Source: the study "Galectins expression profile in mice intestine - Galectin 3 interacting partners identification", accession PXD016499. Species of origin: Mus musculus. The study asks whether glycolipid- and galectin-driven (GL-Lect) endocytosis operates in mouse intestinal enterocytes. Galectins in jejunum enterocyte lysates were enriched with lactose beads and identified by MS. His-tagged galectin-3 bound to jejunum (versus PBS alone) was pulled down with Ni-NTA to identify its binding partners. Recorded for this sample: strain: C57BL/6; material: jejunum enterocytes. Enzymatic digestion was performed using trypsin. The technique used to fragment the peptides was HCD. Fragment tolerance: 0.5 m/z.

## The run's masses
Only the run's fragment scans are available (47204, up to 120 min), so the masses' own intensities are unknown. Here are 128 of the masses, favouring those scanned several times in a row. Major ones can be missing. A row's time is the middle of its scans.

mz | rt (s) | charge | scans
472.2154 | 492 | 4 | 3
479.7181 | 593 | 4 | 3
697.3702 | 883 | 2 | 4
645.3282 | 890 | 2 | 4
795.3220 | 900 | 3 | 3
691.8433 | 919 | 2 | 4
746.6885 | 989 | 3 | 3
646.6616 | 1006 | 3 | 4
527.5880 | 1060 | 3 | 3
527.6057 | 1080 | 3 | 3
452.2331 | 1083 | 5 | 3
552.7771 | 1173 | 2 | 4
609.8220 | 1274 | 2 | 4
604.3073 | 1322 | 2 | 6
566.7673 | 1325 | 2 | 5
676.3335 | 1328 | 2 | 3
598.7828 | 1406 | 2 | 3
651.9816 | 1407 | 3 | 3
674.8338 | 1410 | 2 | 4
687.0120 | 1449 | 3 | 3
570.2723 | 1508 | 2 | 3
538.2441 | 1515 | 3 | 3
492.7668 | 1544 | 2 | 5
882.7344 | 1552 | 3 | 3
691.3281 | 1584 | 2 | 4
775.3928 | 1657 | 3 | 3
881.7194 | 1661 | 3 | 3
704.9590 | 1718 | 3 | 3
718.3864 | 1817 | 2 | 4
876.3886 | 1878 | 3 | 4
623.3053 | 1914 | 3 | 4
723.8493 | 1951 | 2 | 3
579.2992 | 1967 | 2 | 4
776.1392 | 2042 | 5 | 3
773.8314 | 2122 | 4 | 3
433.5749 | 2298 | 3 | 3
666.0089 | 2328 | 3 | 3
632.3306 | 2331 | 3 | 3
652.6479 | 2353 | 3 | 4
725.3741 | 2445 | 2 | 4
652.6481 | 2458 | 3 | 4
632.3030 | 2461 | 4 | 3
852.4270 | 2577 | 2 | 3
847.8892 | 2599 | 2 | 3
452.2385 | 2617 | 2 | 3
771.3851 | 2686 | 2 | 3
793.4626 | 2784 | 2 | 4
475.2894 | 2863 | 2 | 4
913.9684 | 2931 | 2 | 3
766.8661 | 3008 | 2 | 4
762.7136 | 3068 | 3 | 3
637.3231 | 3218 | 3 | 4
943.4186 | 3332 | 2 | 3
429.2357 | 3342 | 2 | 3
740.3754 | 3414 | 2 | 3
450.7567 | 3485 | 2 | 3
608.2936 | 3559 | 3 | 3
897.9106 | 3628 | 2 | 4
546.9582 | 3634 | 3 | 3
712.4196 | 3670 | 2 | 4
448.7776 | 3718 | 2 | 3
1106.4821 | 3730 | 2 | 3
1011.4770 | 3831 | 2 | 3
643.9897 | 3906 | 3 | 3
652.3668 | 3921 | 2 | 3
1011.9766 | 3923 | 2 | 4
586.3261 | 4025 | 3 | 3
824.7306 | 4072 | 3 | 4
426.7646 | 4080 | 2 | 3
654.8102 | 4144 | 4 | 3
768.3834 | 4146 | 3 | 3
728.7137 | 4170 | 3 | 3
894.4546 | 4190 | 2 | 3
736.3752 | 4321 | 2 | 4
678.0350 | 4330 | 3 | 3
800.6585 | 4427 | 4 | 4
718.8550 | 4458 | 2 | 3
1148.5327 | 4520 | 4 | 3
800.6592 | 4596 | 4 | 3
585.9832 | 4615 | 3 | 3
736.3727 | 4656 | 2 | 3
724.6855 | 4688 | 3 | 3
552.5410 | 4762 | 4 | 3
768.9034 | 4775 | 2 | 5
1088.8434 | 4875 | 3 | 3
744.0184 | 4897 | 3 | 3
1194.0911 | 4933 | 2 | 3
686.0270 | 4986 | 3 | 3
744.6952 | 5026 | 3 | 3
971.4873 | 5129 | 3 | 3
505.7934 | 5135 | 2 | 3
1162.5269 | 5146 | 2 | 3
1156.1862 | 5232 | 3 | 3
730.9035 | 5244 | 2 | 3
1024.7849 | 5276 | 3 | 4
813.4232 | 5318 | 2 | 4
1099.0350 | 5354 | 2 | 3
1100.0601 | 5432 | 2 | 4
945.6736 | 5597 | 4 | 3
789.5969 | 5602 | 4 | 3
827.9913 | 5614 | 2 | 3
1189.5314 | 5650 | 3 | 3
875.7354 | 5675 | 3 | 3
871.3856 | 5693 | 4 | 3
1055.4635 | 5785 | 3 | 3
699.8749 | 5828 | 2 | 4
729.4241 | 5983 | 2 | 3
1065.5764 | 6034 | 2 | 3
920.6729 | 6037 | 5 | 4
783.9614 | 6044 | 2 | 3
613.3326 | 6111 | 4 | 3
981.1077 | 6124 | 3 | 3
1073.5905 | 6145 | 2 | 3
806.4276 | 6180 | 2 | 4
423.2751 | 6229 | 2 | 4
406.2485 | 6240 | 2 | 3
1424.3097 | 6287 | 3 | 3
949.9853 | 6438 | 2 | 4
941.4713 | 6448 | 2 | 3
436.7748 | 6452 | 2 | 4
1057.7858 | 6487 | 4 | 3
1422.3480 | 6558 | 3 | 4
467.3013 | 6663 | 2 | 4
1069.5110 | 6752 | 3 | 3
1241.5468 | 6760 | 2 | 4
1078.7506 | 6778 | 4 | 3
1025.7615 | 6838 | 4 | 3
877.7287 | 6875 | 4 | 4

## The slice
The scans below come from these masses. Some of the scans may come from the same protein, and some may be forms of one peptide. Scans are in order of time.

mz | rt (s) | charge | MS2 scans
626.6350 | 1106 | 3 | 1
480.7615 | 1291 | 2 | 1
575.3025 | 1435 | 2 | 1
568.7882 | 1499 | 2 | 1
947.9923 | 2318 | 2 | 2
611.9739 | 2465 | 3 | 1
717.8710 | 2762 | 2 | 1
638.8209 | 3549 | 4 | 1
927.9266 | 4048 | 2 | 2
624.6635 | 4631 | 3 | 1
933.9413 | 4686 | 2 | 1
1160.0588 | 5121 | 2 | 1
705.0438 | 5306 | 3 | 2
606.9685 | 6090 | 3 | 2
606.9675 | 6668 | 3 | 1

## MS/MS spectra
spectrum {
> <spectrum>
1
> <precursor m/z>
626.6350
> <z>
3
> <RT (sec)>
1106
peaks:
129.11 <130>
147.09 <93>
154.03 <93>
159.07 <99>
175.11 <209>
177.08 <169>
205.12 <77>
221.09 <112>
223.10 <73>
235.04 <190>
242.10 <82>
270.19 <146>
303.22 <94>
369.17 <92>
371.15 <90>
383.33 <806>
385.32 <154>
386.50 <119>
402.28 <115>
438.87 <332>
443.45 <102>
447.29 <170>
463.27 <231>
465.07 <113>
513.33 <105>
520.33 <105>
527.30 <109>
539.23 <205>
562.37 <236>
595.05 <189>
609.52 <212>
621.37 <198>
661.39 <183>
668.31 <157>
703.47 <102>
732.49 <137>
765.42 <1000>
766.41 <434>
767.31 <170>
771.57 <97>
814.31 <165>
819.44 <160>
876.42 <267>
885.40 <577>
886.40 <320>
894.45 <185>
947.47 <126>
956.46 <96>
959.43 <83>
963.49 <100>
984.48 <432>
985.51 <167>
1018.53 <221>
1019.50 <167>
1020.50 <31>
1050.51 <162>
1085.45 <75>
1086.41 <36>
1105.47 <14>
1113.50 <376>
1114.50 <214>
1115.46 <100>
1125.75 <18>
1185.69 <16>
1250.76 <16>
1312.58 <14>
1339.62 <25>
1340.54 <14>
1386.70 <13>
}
Match: [+42.0106]-AQERPSCAVEPEHVQR (probable)
Source protein: Cytidine deaminase (Cda, P56389)
Ions assigned: 765.42: y6, 383.33: y6^2+, 885.40: b8, 766.41: y6 isotope, 984.48: b9, 1113.50: b10, 886.40: b8 isotope, 876.42: y7-18, 1114.50: b10 isotope, 175.11: y1, 539.23: y4, 894.45: y7, 661.39: b12-18^2+, 985.51: b9 isotope, 814.31: b7, 668.31: y5, 385.32: y3-17, 270.19: y4^2+, 402.28: y3, 527.30: b4, 443.45: b8^2+, 303.22: y2, 371.15: b3, 242.10: b2, 1085.45: a10, 1339.62: b12, 1340.54: b12 isotope

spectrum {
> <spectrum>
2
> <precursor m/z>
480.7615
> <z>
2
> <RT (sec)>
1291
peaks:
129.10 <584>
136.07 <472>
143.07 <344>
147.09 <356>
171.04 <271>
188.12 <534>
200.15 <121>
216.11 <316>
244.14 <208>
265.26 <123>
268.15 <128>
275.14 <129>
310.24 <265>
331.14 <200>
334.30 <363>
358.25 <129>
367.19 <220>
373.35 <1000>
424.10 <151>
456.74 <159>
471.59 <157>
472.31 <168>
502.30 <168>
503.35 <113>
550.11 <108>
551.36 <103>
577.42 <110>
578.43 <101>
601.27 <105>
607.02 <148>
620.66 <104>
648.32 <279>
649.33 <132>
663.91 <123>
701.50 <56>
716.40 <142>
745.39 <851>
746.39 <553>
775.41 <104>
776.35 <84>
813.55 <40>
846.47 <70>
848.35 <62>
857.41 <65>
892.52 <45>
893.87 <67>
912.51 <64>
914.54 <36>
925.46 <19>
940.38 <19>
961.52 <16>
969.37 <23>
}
Match: NTPAVFSPK (secure)
Source protein: Apoptosis facilitator Bcl-2-like protein 14 (Bcl2l14, Q9CPT0)
Ions assigned: 373.35: y7^2+, 745.39: y7, 129.10: y1-18, 188.12: a2, 147.09: y1, 216.11: b2, 648.32: y6, 367.19: b4-17, 244.14: y2, 331.14: y3, 471.59: prec-18^2+, 649.33: y6 isotope, 577.42: y5, 846.47: y8

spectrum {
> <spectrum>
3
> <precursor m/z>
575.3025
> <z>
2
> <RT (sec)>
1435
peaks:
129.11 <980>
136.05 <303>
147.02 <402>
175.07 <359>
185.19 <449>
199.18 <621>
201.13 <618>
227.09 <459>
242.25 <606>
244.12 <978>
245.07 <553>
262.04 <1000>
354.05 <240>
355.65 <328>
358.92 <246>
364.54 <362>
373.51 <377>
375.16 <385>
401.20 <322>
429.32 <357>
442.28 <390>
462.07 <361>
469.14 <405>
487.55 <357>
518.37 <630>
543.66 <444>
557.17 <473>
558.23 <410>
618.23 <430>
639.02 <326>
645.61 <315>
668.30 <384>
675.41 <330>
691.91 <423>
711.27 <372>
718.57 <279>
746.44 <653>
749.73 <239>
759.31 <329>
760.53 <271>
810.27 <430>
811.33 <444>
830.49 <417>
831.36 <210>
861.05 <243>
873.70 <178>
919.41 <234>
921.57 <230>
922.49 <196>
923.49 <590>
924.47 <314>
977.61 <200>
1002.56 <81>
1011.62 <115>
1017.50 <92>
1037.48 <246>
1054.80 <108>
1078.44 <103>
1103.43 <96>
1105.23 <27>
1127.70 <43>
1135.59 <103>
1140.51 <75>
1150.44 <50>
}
Match: LAGIQEFQDK with an M+1 precursor (probable) or SSSLSRKDNR (outside chance)
The fragments do not clearly separate these candidates.
Ions assigned (first sequence): 262.04: y2, 129.11: y1-18, 518.37: y9^2+, 242.25: b3, 185.19: b2, 147.02: y1, 759.31: b7, 1017.50: y9-18, 1002.56: b9

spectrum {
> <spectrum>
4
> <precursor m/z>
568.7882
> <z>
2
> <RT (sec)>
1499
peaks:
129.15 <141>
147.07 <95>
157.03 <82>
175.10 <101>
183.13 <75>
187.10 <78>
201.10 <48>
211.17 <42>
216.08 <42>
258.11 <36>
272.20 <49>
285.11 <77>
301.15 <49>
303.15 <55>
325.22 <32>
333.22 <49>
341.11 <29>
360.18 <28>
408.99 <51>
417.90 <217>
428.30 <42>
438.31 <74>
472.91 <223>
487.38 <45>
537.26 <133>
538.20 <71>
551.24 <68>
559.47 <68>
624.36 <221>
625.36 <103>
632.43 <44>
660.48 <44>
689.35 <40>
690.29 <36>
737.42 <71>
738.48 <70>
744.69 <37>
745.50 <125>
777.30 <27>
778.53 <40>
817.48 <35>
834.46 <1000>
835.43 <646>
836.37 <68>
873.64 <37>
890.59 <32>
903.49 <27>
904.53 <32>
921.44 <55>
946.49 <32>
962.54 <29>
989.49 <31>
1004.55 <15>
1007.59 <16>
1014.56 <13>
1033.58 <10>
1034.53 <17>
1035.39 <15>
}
Match: SSQPLSGFSAR (secure)
Source protein: Phosphatidylinositol-3-phosphate phosphatase MTMR7 (Mtmr7, Q9Z2C9)
Ions assigned: 834.46: y8, 835.43: y8 isotope, 472.91: y9-18^2+, 624.36: y6, 417.90: y8^2+, 537.26: y5, 625.36: y6 isotope, 175.10: b2 or y1, 147.07: a2, 157.03: b2-18, 285.11: b3-18, 737.42: y7, 303.15: b3, 333.22: y3, 817.48: y8-17

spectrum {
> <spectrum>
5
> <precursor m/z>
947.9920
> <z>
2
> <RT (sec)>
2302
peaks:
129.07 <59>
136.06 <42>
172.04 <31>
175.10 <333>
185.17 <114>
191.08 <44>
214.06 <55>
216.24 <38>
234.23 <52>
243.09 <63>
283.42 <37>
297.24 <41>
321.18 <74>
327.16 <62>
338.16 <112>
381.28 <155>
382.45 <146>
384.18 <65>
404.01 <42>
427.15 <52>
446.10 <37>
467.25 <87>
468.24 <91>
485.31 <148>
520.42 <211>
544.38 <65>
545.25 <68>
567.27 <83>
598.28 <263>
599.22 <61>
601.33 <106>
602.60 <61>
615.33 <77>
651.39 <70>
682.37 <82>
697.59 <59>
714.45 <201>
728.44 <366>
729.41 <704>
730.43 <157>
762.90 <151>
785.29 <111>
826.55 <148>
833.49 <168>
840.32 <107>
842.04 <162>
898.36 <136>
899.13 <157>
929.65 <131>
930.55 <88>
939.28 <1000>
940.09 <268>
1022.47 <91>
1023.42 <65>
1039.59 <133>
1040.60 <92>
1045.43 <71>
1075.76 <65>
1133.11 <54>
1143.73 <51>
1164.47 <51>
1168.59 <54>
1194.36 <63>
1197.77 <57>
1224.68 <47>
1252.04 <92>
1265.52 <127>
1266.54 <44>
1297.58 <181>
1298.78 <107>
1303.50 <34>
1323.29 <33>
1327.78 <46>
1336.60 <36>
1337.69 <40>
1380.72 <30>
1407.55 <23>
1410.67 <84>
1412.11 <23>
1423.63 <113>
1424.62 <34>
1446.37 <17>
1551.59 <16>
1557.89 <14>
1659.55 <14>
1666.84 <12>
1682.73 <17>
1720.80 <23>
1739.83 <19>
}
Match: LVNGASANEGRVEIFYR (secure)
Source protein: Galectin-3-binding protein (Lgals3bp, Q07797)
Ions assigned: 939.28: prec-18^2+, 175.10: y1, 598.28: y4, 520.42: y8^2+, 1297.58: b13, 842.04: y15^2+, 485.31: y3, 826.55: y6, 1039.59: y8, 1265.52: y10-17, 185.17: a2, 1423.63: y12-17, 338.16: y2, 1040.60: y8 isotope, 468.24: y3-17, 1022.47: y8-17, 467.25: y3-18, 1410.67: b14, 321.18: y2-17, 1023.42: y8-17 isotope, 384.18: b4, 327.16: b3, 599.22: y4 isotope, 427.15: a5, 1266.54: y10-17 isotope, 136.06: immonium Y, 1336.60: y11-17, 1424.62: y12-17 isotope, 1720.80: b16, 1557.89: b15

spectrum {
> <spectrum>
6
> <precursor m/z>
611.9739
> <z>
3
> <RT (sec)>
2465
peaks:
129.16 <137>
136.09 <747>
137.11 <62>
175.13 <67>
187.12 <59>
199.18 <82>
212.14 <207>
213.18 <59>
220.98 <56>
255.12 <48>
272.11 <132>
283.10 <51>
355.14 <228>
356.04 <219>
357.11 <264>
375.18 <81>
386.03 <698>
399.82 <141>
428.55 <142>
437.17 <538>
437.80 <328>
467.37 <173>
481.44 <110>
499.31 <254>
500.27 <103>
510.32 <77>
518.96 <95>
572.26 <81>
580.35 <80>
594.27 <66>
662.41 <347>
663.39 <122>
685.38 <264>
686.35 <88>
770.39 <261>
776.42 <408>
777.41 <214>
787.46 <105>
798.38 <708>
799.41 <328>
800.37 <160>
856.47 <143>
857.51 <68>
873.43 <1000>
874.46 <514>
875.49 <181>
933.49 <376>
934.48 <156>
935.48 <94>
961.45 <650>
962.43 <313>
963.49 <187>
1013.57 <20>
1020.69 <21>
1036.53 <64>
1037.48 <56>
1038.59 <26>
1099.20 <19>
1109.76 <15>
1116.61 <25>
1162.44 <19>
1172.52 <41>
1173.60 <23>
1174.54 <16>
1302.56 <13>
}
Match: MERPNGLYPNYLNPR (secure)
Source protein: Mannosyl-oligosaccharide 1,2-alpha-mannosidase IB (Man1a2, P39098)
Ions assigned: 873.43: y7, 136.09: immonium Y, 798.38: b7, 386.03: y3, 961.45: b8, 437.17: y7^2+, 874.46: y7 isotope, 776.42: y6, 662.41: y5, 799.41: b7 isotope, 962.43: b8 isotope, 685.38: b6, 499.31: y4, 777.41: y6 isotope, 856.47: y7-17, 399.82: b7^2+, 272.11: y2, 663.39: y5 isotope, 481.44: b8^2+, 787.46: y13^2+, 500.27: y4 isotope, 518.96: y8^2+, 686.35: b6 isotope, 857.51: y7-17 isotope, 175.13: y1, 1036.53: y8, 255.12: y2-17, 1172.52: b10, 1173.60: b10 isotope

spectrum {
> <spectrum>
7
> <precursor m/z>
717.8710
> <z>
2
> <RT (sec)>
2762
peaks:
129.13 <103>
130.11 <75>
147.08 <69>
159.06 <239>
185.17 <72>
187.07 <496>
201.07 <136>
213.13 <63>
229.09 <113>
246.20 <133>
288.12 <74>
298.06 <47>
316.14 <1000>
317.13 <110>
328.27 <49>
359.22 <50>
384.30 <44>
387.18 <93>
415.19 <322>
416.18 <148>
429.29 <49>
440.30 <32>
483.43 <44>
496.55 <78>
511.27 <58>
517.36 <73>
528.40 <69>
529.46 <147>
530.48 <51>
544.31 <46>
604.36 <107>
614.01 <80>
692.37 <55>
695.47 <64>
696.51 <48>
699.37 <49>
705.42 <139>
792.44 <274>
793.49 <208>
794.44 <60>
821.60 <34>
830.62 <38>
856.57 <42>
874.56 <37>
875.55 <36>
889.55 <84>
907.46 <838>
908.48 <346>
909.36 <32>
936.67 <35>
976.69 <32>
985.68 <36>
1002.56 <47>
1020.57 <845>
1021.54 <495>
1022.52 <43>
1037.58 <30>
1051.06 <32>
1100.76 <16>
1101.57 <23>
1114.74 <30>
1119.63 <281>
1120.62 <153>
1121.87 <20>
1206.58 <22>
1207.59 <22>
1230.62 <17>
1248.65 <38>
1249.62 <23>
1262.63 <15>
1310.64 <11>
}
Match: DAEVLDSTSTGIVK (secure)
Source protein: WD repeat-containing protein 44 (Wdr44, Q6NVE8)
Ions assigned: 316.14: b3, 1020.57: y10, 907.46: y9, 187.07: b2, 1021.54: y10 isotope, 908.48: y9 isotope, 415.19: b4, 1119.63: y11, 792.44: y8, 159.06: a2, 1120.62: y11 isotope, 705.42: y7, 246.20: y2, 229.09: y2-17, 604.36: y6, 129.13: y1-18, 387.18: a4, 889.55: y9-18, 288.12: a3, 517.36: y5, 528.40: b5, 147.08: y1, 359.22: y3, 1002.56: y10-18, 298.06: b3-18, 1248.65: y12, 1101.57: y11-18, 1249.62: y12 isotope, 1230.62: y12-18

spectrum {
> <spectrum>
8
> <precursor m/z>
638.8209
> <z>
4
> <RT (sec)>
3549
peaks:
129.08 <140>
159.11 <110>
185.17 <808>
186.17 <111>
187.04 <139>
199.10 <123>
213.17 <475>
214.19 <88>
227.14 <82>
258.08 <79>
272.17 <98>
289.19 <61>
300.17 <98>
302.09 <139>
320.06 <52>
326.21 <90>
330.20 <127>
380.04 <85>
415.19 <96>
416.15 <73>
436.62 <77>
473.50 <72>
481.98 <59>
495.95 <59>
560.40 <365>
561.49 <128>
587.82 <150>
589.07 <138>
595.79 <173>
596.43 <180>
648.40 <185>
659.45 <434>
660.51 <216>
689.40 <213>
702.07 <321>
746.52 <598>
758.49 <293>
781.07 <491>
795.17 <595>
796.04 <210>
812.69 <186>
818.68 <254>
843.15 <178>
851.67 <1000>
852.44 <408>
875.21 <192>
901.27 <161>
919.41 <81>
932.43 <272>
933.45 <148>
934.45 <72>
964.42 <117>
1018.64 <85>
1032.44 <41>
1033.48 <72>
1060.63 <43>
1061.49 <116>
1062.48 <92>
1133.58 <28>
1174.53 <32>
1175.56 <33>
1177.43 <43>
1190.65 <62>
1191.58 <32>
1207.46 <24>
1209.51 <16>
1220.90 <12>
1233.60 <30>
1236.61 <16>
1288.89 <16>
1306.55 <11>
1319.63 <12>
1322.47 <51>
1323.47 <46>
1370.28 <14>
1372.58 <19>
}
Match: unknown

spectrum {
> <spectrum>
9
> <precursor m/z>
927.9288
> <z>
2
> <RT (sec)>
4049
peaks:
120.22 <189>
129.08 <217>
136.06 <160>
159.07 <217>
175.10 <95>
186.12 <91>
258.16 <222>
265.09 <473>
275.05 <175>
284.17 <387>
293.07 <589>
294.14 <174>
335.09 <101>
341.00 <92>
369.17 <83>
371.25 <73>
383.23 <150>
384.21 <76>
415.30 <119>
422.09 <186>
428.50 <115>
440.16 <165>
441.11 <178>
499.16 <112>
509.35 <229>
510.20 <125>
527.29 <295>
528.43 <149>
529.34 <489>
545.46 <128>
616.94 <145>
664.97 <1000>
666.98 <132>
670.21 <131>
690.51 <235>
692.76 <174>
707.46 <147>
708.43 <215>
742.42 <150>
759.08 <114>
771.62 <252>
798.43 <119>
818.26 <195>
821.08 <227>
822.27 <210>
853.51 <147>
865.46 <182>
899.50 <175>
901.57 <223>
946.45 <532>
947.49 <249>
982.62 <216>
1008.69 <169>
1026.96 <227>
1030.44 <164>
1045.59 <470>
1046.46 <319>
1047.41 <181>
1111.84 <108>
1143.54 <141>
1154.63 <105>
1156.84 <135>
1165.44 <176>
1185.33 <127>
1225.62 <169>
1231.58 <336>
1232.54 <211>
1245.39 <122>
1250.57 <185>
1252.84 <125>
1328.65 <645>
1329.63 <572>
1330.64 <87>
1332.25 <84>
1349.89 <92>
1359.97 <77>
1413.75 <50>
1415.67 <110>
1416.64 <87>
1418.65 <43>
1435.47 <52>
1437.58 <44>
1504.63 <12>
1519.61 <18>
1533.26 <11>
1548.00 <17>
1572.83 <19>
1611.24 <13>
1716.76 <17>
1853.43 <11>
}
Match: EYFSPWVQQNGGWEK (secure)
Source protein: Apoptosis facilitator Bcl-2-like protein 14 (Bcl2l14, Q9CPT0)
Ions assigned: 664.97: y11^2+, 1328.65: y11, 293.07: b2, 1329.63: y11 isotope, 946.45: y8, 265.09: a2, 1045.59: y9, 1231.58: y10, 1046.46: y9 isotope, 527.29: b4, 947.49: y8 isotope, 690.51: y6, 509.35: b4-18, 258.16: y2-18, 129.08: y1-18, 159.07: immonium W, 708.43: y12^2+, 1232.54: y10 isotope, 818.26: y7, 120.22: immonium F, 422.09: b3-18, 1165.44: b9, 275.05: b2-18, 440.16: b3, 136.06: immonium Y, 499.16: a4, 1415.67: y12, 1416.64: y12 isotope

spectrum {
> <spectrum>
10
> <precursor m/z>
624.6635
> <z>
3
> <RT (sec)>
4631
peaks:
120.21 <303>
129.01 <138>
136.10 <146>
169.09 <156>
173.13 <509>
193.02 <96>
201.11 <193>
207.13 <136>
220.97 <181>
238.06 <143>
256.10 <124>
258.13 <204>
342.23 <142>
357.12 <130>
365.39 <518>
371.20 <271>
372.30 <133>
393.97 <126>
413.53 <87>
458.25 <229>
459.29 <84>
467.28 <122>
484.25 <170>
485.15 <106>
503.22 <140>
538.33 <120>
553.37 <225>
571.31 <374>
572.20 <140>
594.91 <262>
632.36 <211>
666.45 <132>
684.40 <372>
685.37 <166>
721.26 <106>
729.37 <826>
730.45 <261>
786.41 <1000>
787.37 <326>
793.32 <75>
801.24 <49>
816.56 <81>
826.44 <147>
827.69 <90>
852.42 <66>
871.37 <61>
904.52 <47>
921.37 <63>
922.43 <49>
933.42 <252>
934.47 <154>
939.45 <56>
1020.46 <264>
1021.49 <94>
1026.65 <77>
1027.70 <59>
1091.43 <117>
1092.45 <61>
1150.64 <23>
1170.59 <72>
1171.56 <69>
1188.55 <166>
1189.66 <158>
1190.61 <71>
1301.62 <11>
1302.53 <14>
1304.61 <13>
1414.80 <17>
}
Match: TVQELLPASFGPEDLQK (secure)
Source protein: Cytidine deaminase (Cda, P56389)
Ions assigned: 786.41: y7, 729.37: y6, 365.39: y6^2+, 173.13: a2, 571.31: b5, 684.40: b6, 787.37: y7 isotope, 120.21: immonium F, 371.20: y3-17, 1020.46: y9, 594.91: y11^2+, 730.45: y6 isotope, 933.42: y8, 458.25: b4, 553.37: b5-18, 632.36: y5, 258.13: y2-17, 201.11: b2, 1188.55: y11, 1189.66: y11 isotope, 934.47: y8 isotope, 572.20: b5 isotope, 503.22: y4, 666.45: b6-18, 393.97: y7^2+, 467.28: y8^2+, 1091.43: y10, 1021.49: y9 isotope, 459.29: b4 isotope, 1170.59: y11-18, 852.42: b8, 1092.45: y10 isotope, 939.45: b9, 1414.80: y13, 1301.62: y12

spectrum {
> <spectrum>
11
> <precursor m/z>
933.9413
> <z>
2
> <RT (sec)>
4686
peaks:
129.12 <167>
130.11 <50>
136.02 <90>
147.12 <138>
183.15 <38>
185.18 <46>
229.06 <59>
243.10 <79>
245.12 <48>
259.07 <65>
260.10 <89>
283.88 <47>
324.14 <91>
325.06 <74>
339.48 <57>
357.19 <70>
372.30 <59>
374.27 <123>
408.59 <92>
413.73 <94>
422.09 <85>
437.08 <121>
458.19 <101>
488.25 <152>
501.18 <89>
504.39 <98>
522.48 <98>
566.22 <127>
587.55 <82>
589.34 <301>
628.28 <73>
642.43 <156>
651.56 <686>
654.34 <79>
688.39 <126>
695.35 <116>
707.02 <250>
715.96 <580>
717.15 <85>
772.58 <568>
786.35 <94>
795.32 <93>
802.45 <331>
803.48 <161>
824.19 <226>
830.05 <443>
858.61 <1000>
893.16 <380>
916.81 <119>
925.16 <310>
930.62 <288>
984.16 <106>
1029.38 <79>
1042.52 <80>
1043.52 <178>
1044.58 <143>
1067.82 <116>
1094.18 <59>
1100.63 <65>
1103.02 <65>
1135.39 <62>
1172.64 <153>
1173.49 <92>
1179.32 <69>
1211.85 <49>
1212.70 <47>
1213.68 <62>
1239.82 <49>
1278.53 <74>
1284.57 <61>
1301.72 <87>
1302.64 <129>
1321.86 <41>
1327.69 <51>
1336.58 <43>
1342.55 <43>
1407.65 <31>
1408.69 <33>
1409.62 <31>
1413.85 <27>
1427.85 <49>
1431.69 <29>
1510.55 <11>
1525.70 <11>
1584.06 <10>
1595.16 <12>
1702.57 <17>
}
Match: C[+47.9847]GDLEEELKNVTNNLK (uncertain)
Source protein: Tropomyosin alpha-4 chain (Tpm4, Q6IRU2), if the peptide is right
Ions assigned: 858.61: y15^2+, 651.56: y11^2+, 715.96: y12^2+, 772.58: y13^2+, 830.05: y14^2+, 802.45: y7, 925.16: prec-18^2+, 589.34: y5, 930.62: y8, 707.02: y12-18^2+, 824.19: b7, 1043.52: y9, 129.12: y1-18, 803.48: y7 isotope, 642.43: y11-18^2+, 1172.64: y10, 488.25: y4, 1044.58: y9 isotope, 147.12: y1, 566.22: b5, 688.39: y6, 374.27: y3, 437.08: b4, 695.35: b6, 522.48: y9^2+, 1173.49: y10 isotope, 324.14: b3, 260.10: y2, 1301.72: y11, 243.10: y2-17, 1278.53: b11, 357.19: y3-17, 1413.85: y12-17

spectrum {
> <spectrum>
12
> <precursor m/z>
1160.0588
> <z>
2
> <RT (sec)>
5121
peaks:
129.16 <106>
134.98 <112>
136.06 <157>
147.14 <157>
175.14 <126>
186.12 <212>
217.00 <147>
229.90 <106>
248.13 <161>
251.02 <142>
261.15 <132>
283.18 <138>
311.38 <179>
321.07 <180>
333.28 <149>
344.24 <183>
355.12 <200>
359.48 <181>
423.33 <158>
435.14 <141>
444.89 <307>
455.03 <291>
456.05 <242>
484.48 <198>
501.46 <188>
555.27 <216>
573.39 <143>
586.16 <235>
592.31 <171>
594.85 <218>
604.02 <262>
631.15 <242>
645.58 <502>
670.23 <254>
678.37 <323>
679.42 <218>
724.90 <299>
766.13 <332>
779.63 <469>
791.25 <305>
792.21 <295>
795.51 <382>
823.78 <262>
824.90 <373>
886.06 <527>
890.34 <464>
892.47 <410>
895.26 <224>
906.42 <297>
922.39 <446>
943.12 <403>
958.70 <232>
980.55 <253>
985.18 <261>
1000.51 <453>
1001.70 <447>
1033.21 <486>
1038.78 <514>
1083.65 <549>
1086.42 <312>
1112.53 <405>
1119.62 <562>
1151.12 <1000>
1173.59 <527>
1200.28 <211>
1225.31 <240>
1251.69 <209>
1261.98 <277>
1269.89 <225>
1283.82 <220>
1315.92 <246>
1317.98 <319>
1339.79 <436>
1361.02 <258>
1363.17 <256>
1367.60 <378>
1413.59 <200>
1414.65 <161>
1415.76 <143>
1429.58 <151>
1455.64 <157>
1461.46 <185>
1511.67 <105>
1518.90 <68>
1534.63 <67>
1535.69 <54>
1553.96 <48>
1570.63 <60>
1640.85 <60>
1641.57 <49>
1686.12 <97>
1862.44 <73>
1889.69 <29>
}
Match: EFGTDWAVYMTKPDGTFVVR (probable)
Source protein: Cytidine deaminase (Cda, P56389)
Ions assigned: 1151.12: prec-18^2+, 1119.62: y10, 890.34: y8, 943.12: y16^2+, 678.37: y6, 906.42: b8, 1200.28: b10, 1413.59: y12, 355.12: y3-18, 1414.65: y12 isotope, 136.06: immonium Y, 1429.58: b12, 435.14: b4, 175.14: y1, 1641.57: b14

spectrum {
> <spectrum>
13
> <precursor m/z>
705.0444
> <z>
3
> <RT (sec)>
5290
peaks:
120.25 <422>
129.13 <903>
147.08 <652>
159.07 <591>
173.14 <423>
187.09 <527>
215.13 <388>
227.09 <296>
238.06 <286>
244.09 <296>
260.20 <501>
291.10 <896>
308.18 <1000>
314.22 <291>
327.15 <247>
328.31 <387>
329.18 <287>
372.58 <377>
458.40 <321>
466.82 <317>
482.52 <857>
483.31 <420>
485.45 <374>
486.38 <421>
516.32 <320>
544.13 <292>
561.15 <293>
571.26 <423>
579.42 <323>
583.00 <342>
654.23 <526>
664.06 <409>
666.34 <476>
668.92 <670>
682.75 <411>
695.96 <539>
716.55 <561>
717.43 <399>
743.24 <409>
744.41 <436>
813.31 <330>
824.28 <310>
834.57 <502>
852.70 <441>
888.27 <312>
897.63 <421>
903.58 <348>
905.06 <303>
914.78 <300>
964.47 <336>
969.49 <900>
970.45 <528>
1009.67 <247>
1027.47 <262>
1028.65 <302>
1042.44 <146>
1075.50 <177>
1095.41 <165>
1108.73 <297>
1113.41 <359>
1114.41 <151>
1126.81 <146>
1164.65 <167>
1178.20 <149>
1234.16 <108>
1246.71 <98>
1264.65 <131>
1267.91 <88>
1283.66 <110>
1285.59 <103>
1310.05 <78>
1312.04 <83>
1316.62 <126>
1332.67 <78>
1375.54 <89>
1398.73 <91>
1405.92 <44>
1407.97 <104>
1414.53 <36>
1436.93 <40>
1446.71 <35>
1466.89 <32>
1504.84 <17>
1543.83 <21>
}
Relative to scan 10, this peptide measures about 241.14 Da heavier. The peaks in common include that scan's b5. Shifted by that mass: scan 10's y4 to 744.41 (y6 here), y7 to 1027.47 (y9 here), y10 to 1332.67 (y12 here).
Match: TVQELLPASFGPEDLQKIQ (secure)
Source protein: Cytidine deaminase (Cda, P56389)
Ions assigned: 129.13: y1-18, 147.08: y1, 260.20: y2, 744.41: y6, 571.26: b5, 173.14: a2, 120.25: immonium F, 743.24: b14^2+, 516.32: y4, 544.13: b10^2+, 1027.47: y9, 1332.67: y12

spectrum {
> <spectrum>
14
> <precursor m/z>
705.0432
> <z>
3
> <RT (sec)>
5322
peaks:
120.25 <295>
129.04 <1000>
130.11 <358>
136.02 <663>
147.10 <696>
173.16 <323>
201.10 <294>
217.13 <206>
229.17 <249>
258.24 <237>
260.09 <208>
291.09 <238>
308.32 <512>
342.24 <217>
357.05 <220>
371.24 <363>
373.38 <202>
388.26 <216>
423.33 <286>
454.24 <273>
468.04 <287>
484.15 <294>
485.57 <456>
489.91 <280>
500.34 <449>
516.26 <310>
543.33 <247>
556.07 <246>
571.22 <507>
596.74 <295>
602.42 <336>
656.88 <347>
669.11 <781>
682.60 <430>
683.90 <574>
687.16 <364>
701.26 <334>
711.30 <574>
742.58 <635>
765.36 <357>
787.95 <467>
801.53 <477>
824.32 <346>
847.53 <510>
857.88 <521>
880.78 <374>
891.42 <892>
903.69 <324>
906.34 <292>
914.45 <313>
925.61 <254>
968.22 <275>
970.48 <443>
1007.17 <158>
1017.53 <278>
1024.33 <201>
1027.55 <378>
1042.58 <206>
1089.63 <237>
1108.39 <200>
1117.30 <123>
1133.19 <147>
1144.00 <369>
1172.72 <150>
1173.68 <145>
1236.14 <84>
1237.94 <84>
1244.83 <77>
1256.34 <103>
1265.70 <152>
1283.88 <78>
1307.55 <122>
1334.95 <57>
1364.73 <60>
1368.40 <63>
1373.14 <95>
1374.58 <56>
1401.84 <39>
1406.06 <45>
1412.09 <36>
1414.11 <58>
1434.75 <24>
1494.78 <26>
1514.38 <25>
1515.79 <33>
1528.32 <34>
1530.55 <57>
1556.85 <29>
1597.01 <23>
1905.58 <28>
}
The same precursor as scan 13. Recurring here: that scan's b5, y1, y2, y4 and y9.
Match: TVQELLPASFGPEDLQKIQ (secure)
Source protein: Cytidine deaminase (Cda, P56389)
Ions assigned: 129.04: y1-18, 147.10: y1, 571.22: b5, 970.48: y8, 1027.55: y9, 173.16: a2, 516.26: y4, 120.25: immonium F, 201.10: b2, 543.33: a5, 388.26: y3, 260.09: y2

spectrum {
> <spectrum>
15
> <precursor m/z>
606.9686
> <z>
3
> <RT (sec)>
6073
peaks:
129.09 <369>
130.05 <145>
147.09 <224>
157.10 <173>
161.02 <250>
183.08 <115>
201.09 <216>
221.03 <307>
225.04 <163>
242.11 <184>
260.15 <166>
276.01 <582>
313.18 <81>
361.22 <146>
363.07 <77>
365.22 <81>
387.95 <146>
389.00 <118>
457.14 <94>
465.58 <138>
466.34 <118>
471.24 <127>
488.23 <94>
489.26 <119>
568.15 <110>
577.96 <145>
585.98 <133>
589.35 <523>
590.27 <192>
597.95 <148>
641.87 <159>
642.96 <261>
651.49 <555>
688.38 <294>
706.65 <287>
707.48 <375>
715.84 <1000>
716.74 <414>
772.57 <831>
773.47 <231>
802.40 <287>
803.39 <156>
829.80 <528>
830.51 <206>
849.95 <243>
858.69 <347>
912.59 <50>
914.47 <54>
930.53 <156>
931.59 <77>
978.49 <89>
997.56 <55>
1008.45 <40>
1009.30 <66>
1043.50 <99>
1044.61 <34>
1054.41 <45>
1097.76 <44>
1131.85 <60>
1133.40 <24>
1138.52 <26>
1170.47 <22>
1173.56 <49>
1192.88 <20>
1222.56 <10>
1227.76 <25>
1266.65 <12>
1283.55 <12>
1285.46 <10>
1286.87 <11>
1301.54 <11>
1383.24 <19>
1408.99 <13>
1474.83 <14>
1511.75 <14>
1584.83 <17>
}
Match: CGDLEEELKNVTNNLK (probable)
Source protein: Tropomyosin alpha-4 chain (Tpm4, Q6IRU2)
Ions assigned: 715.84: y12^2+, 772.57: y13^2+, 276.01: b3, 651.49: y11^2+, 829.80: y14^2+, 589.35: y5, 129.09: y1-18, 858.69: y15^2+, 688.38: y6, 802.40: y7, 161.02: b2, 147.09: y1, 590.27: y5 isotope, 242.11: y2-18, 260.15: y2, 930.53: y8, 803.39: y7 isotope, 361.22: a4, 577.96: y10-18^2+, 465.58: y8^2+, 471.24: y4-17, 1043.50: y9, 488.23: y4, 931.59: y8 isotope, 912.59: y8-18, 1044.61: y9 isotope

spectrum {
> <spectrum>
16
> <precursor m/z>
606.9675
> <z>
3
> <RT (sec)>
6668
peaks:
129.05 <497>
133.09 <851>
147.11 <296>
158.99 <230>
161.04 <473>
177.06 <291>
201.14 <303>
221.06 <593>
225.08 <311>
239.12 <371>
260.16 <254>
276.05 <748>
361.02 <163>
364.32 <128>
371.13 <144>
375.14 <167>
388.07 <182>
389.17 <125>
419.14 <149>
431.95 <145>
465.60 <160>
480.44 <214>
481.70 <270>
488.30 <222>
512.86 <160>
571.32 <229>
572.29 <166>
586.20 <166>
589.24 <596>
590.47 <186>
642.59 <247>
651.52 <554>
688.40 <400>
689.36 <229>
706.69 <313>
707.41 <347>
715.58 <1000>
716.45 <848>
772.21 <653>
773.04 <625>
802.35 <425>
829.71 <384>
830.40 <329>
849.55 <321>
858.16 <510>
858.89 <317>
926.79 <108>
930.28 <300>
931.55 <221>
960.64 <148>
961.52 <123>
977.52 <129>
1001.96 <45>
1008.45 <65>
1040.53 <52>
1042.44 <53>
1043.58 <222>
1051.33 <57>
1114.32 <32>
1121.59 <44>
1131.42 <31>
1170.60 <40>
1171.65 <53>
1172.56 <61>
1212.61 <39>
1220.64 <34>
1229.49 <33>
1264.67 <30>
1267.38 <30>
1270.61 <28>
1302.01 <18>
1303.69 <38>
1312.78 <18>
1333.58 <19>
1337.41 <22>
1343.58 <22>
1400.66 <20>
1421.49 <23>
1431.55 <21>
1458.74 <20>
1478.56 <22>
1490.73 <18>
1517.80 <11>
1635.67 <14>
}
Same precursor as scan 15, but 10 min later. The peaks in common include scan 15's y6, y7, y8^2+, y9, y11^2+, y12^2+, y13^2+ and y14^2+.
Match: CGDLEEELKNVTNNLK (probable)
Source protein: Tropomyosin alpha-4 chain (Tpm4, Q6IRU2)
Ions assigned: 715.58: y12^2+, 133.09: a2, 276.05: b3, 772.21: y13^2+, 589.24: y5, 651.52: y11^2+, 858.16: y15^2+, 129.05: y1-18, 161.04: b2, 802.35: y7, 688.40: y6, 829.71: y14^2+, 147.11: y1, 260.16: y2, 571.32: y5-18, 689.36: y6 isotope, 1043.58: y9, 488.30: y4, 465.60: y8^2+, 371.13: b4-18, 1172.56: y10, 1212.61: b11-18, 1131.42: b10

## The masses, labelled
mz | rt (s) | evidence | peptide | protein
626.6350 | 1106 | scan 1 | [+42.0106]-AQERPSCAVEPEHVQR | Cda
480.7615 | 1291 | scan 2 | NTPAVFSPK | Bcl2l14
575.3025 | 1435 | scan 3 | LAGIQEFQDK with an M+1 precursor | -
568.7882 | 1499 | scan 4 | SSQPLSGFSAR | Mtmr7
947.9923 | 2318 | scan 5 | LVNGASANEGRVEIFYR | Lgals3bp
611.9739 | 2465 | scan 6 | MERPNGLYPNYLNPR | Man1a2
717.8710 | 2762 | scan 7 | DAEVLDSTSTGIVK | Wdr44
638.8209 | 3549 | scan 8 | unlabelled | -
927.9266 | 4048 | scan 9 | EYFSPWVQQNGGWEK | Bcl2l14
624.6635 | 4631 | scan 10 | TVQELLPASFGPEDLQK | Cda
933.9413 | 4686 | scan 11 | C[+47.9847]GDLEEELKNVTNNLK (only a guess) | Tpm4, if the peptide is right
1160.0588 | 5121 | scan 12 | EFGTDWAVYMTKPDGTFVVR | Cda
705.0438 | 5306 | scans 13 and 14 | TVQELLPASFGPEDLQKIQ | Cda
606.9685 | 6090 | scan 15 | CGDLEEELKNVTNNLK | Tpm4
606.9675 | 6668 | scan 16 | CGDLEEELKNVTNNLK | Tpm4

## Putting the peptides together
- Scans 1, 10, 12, 13 and 14: 4 peptides of Cytidine deaminase (Cda, P56389). These scans cover residues 2-17 and 108-146 of its 146 residues.
- Scans 2 and 9: 2 peptides of Apoptosis facilitator Bcl-2-like protein 14 (Bcl2l14, Q9CPT0). These scans cover residues 38-46 and 304-318 of its 328 residues.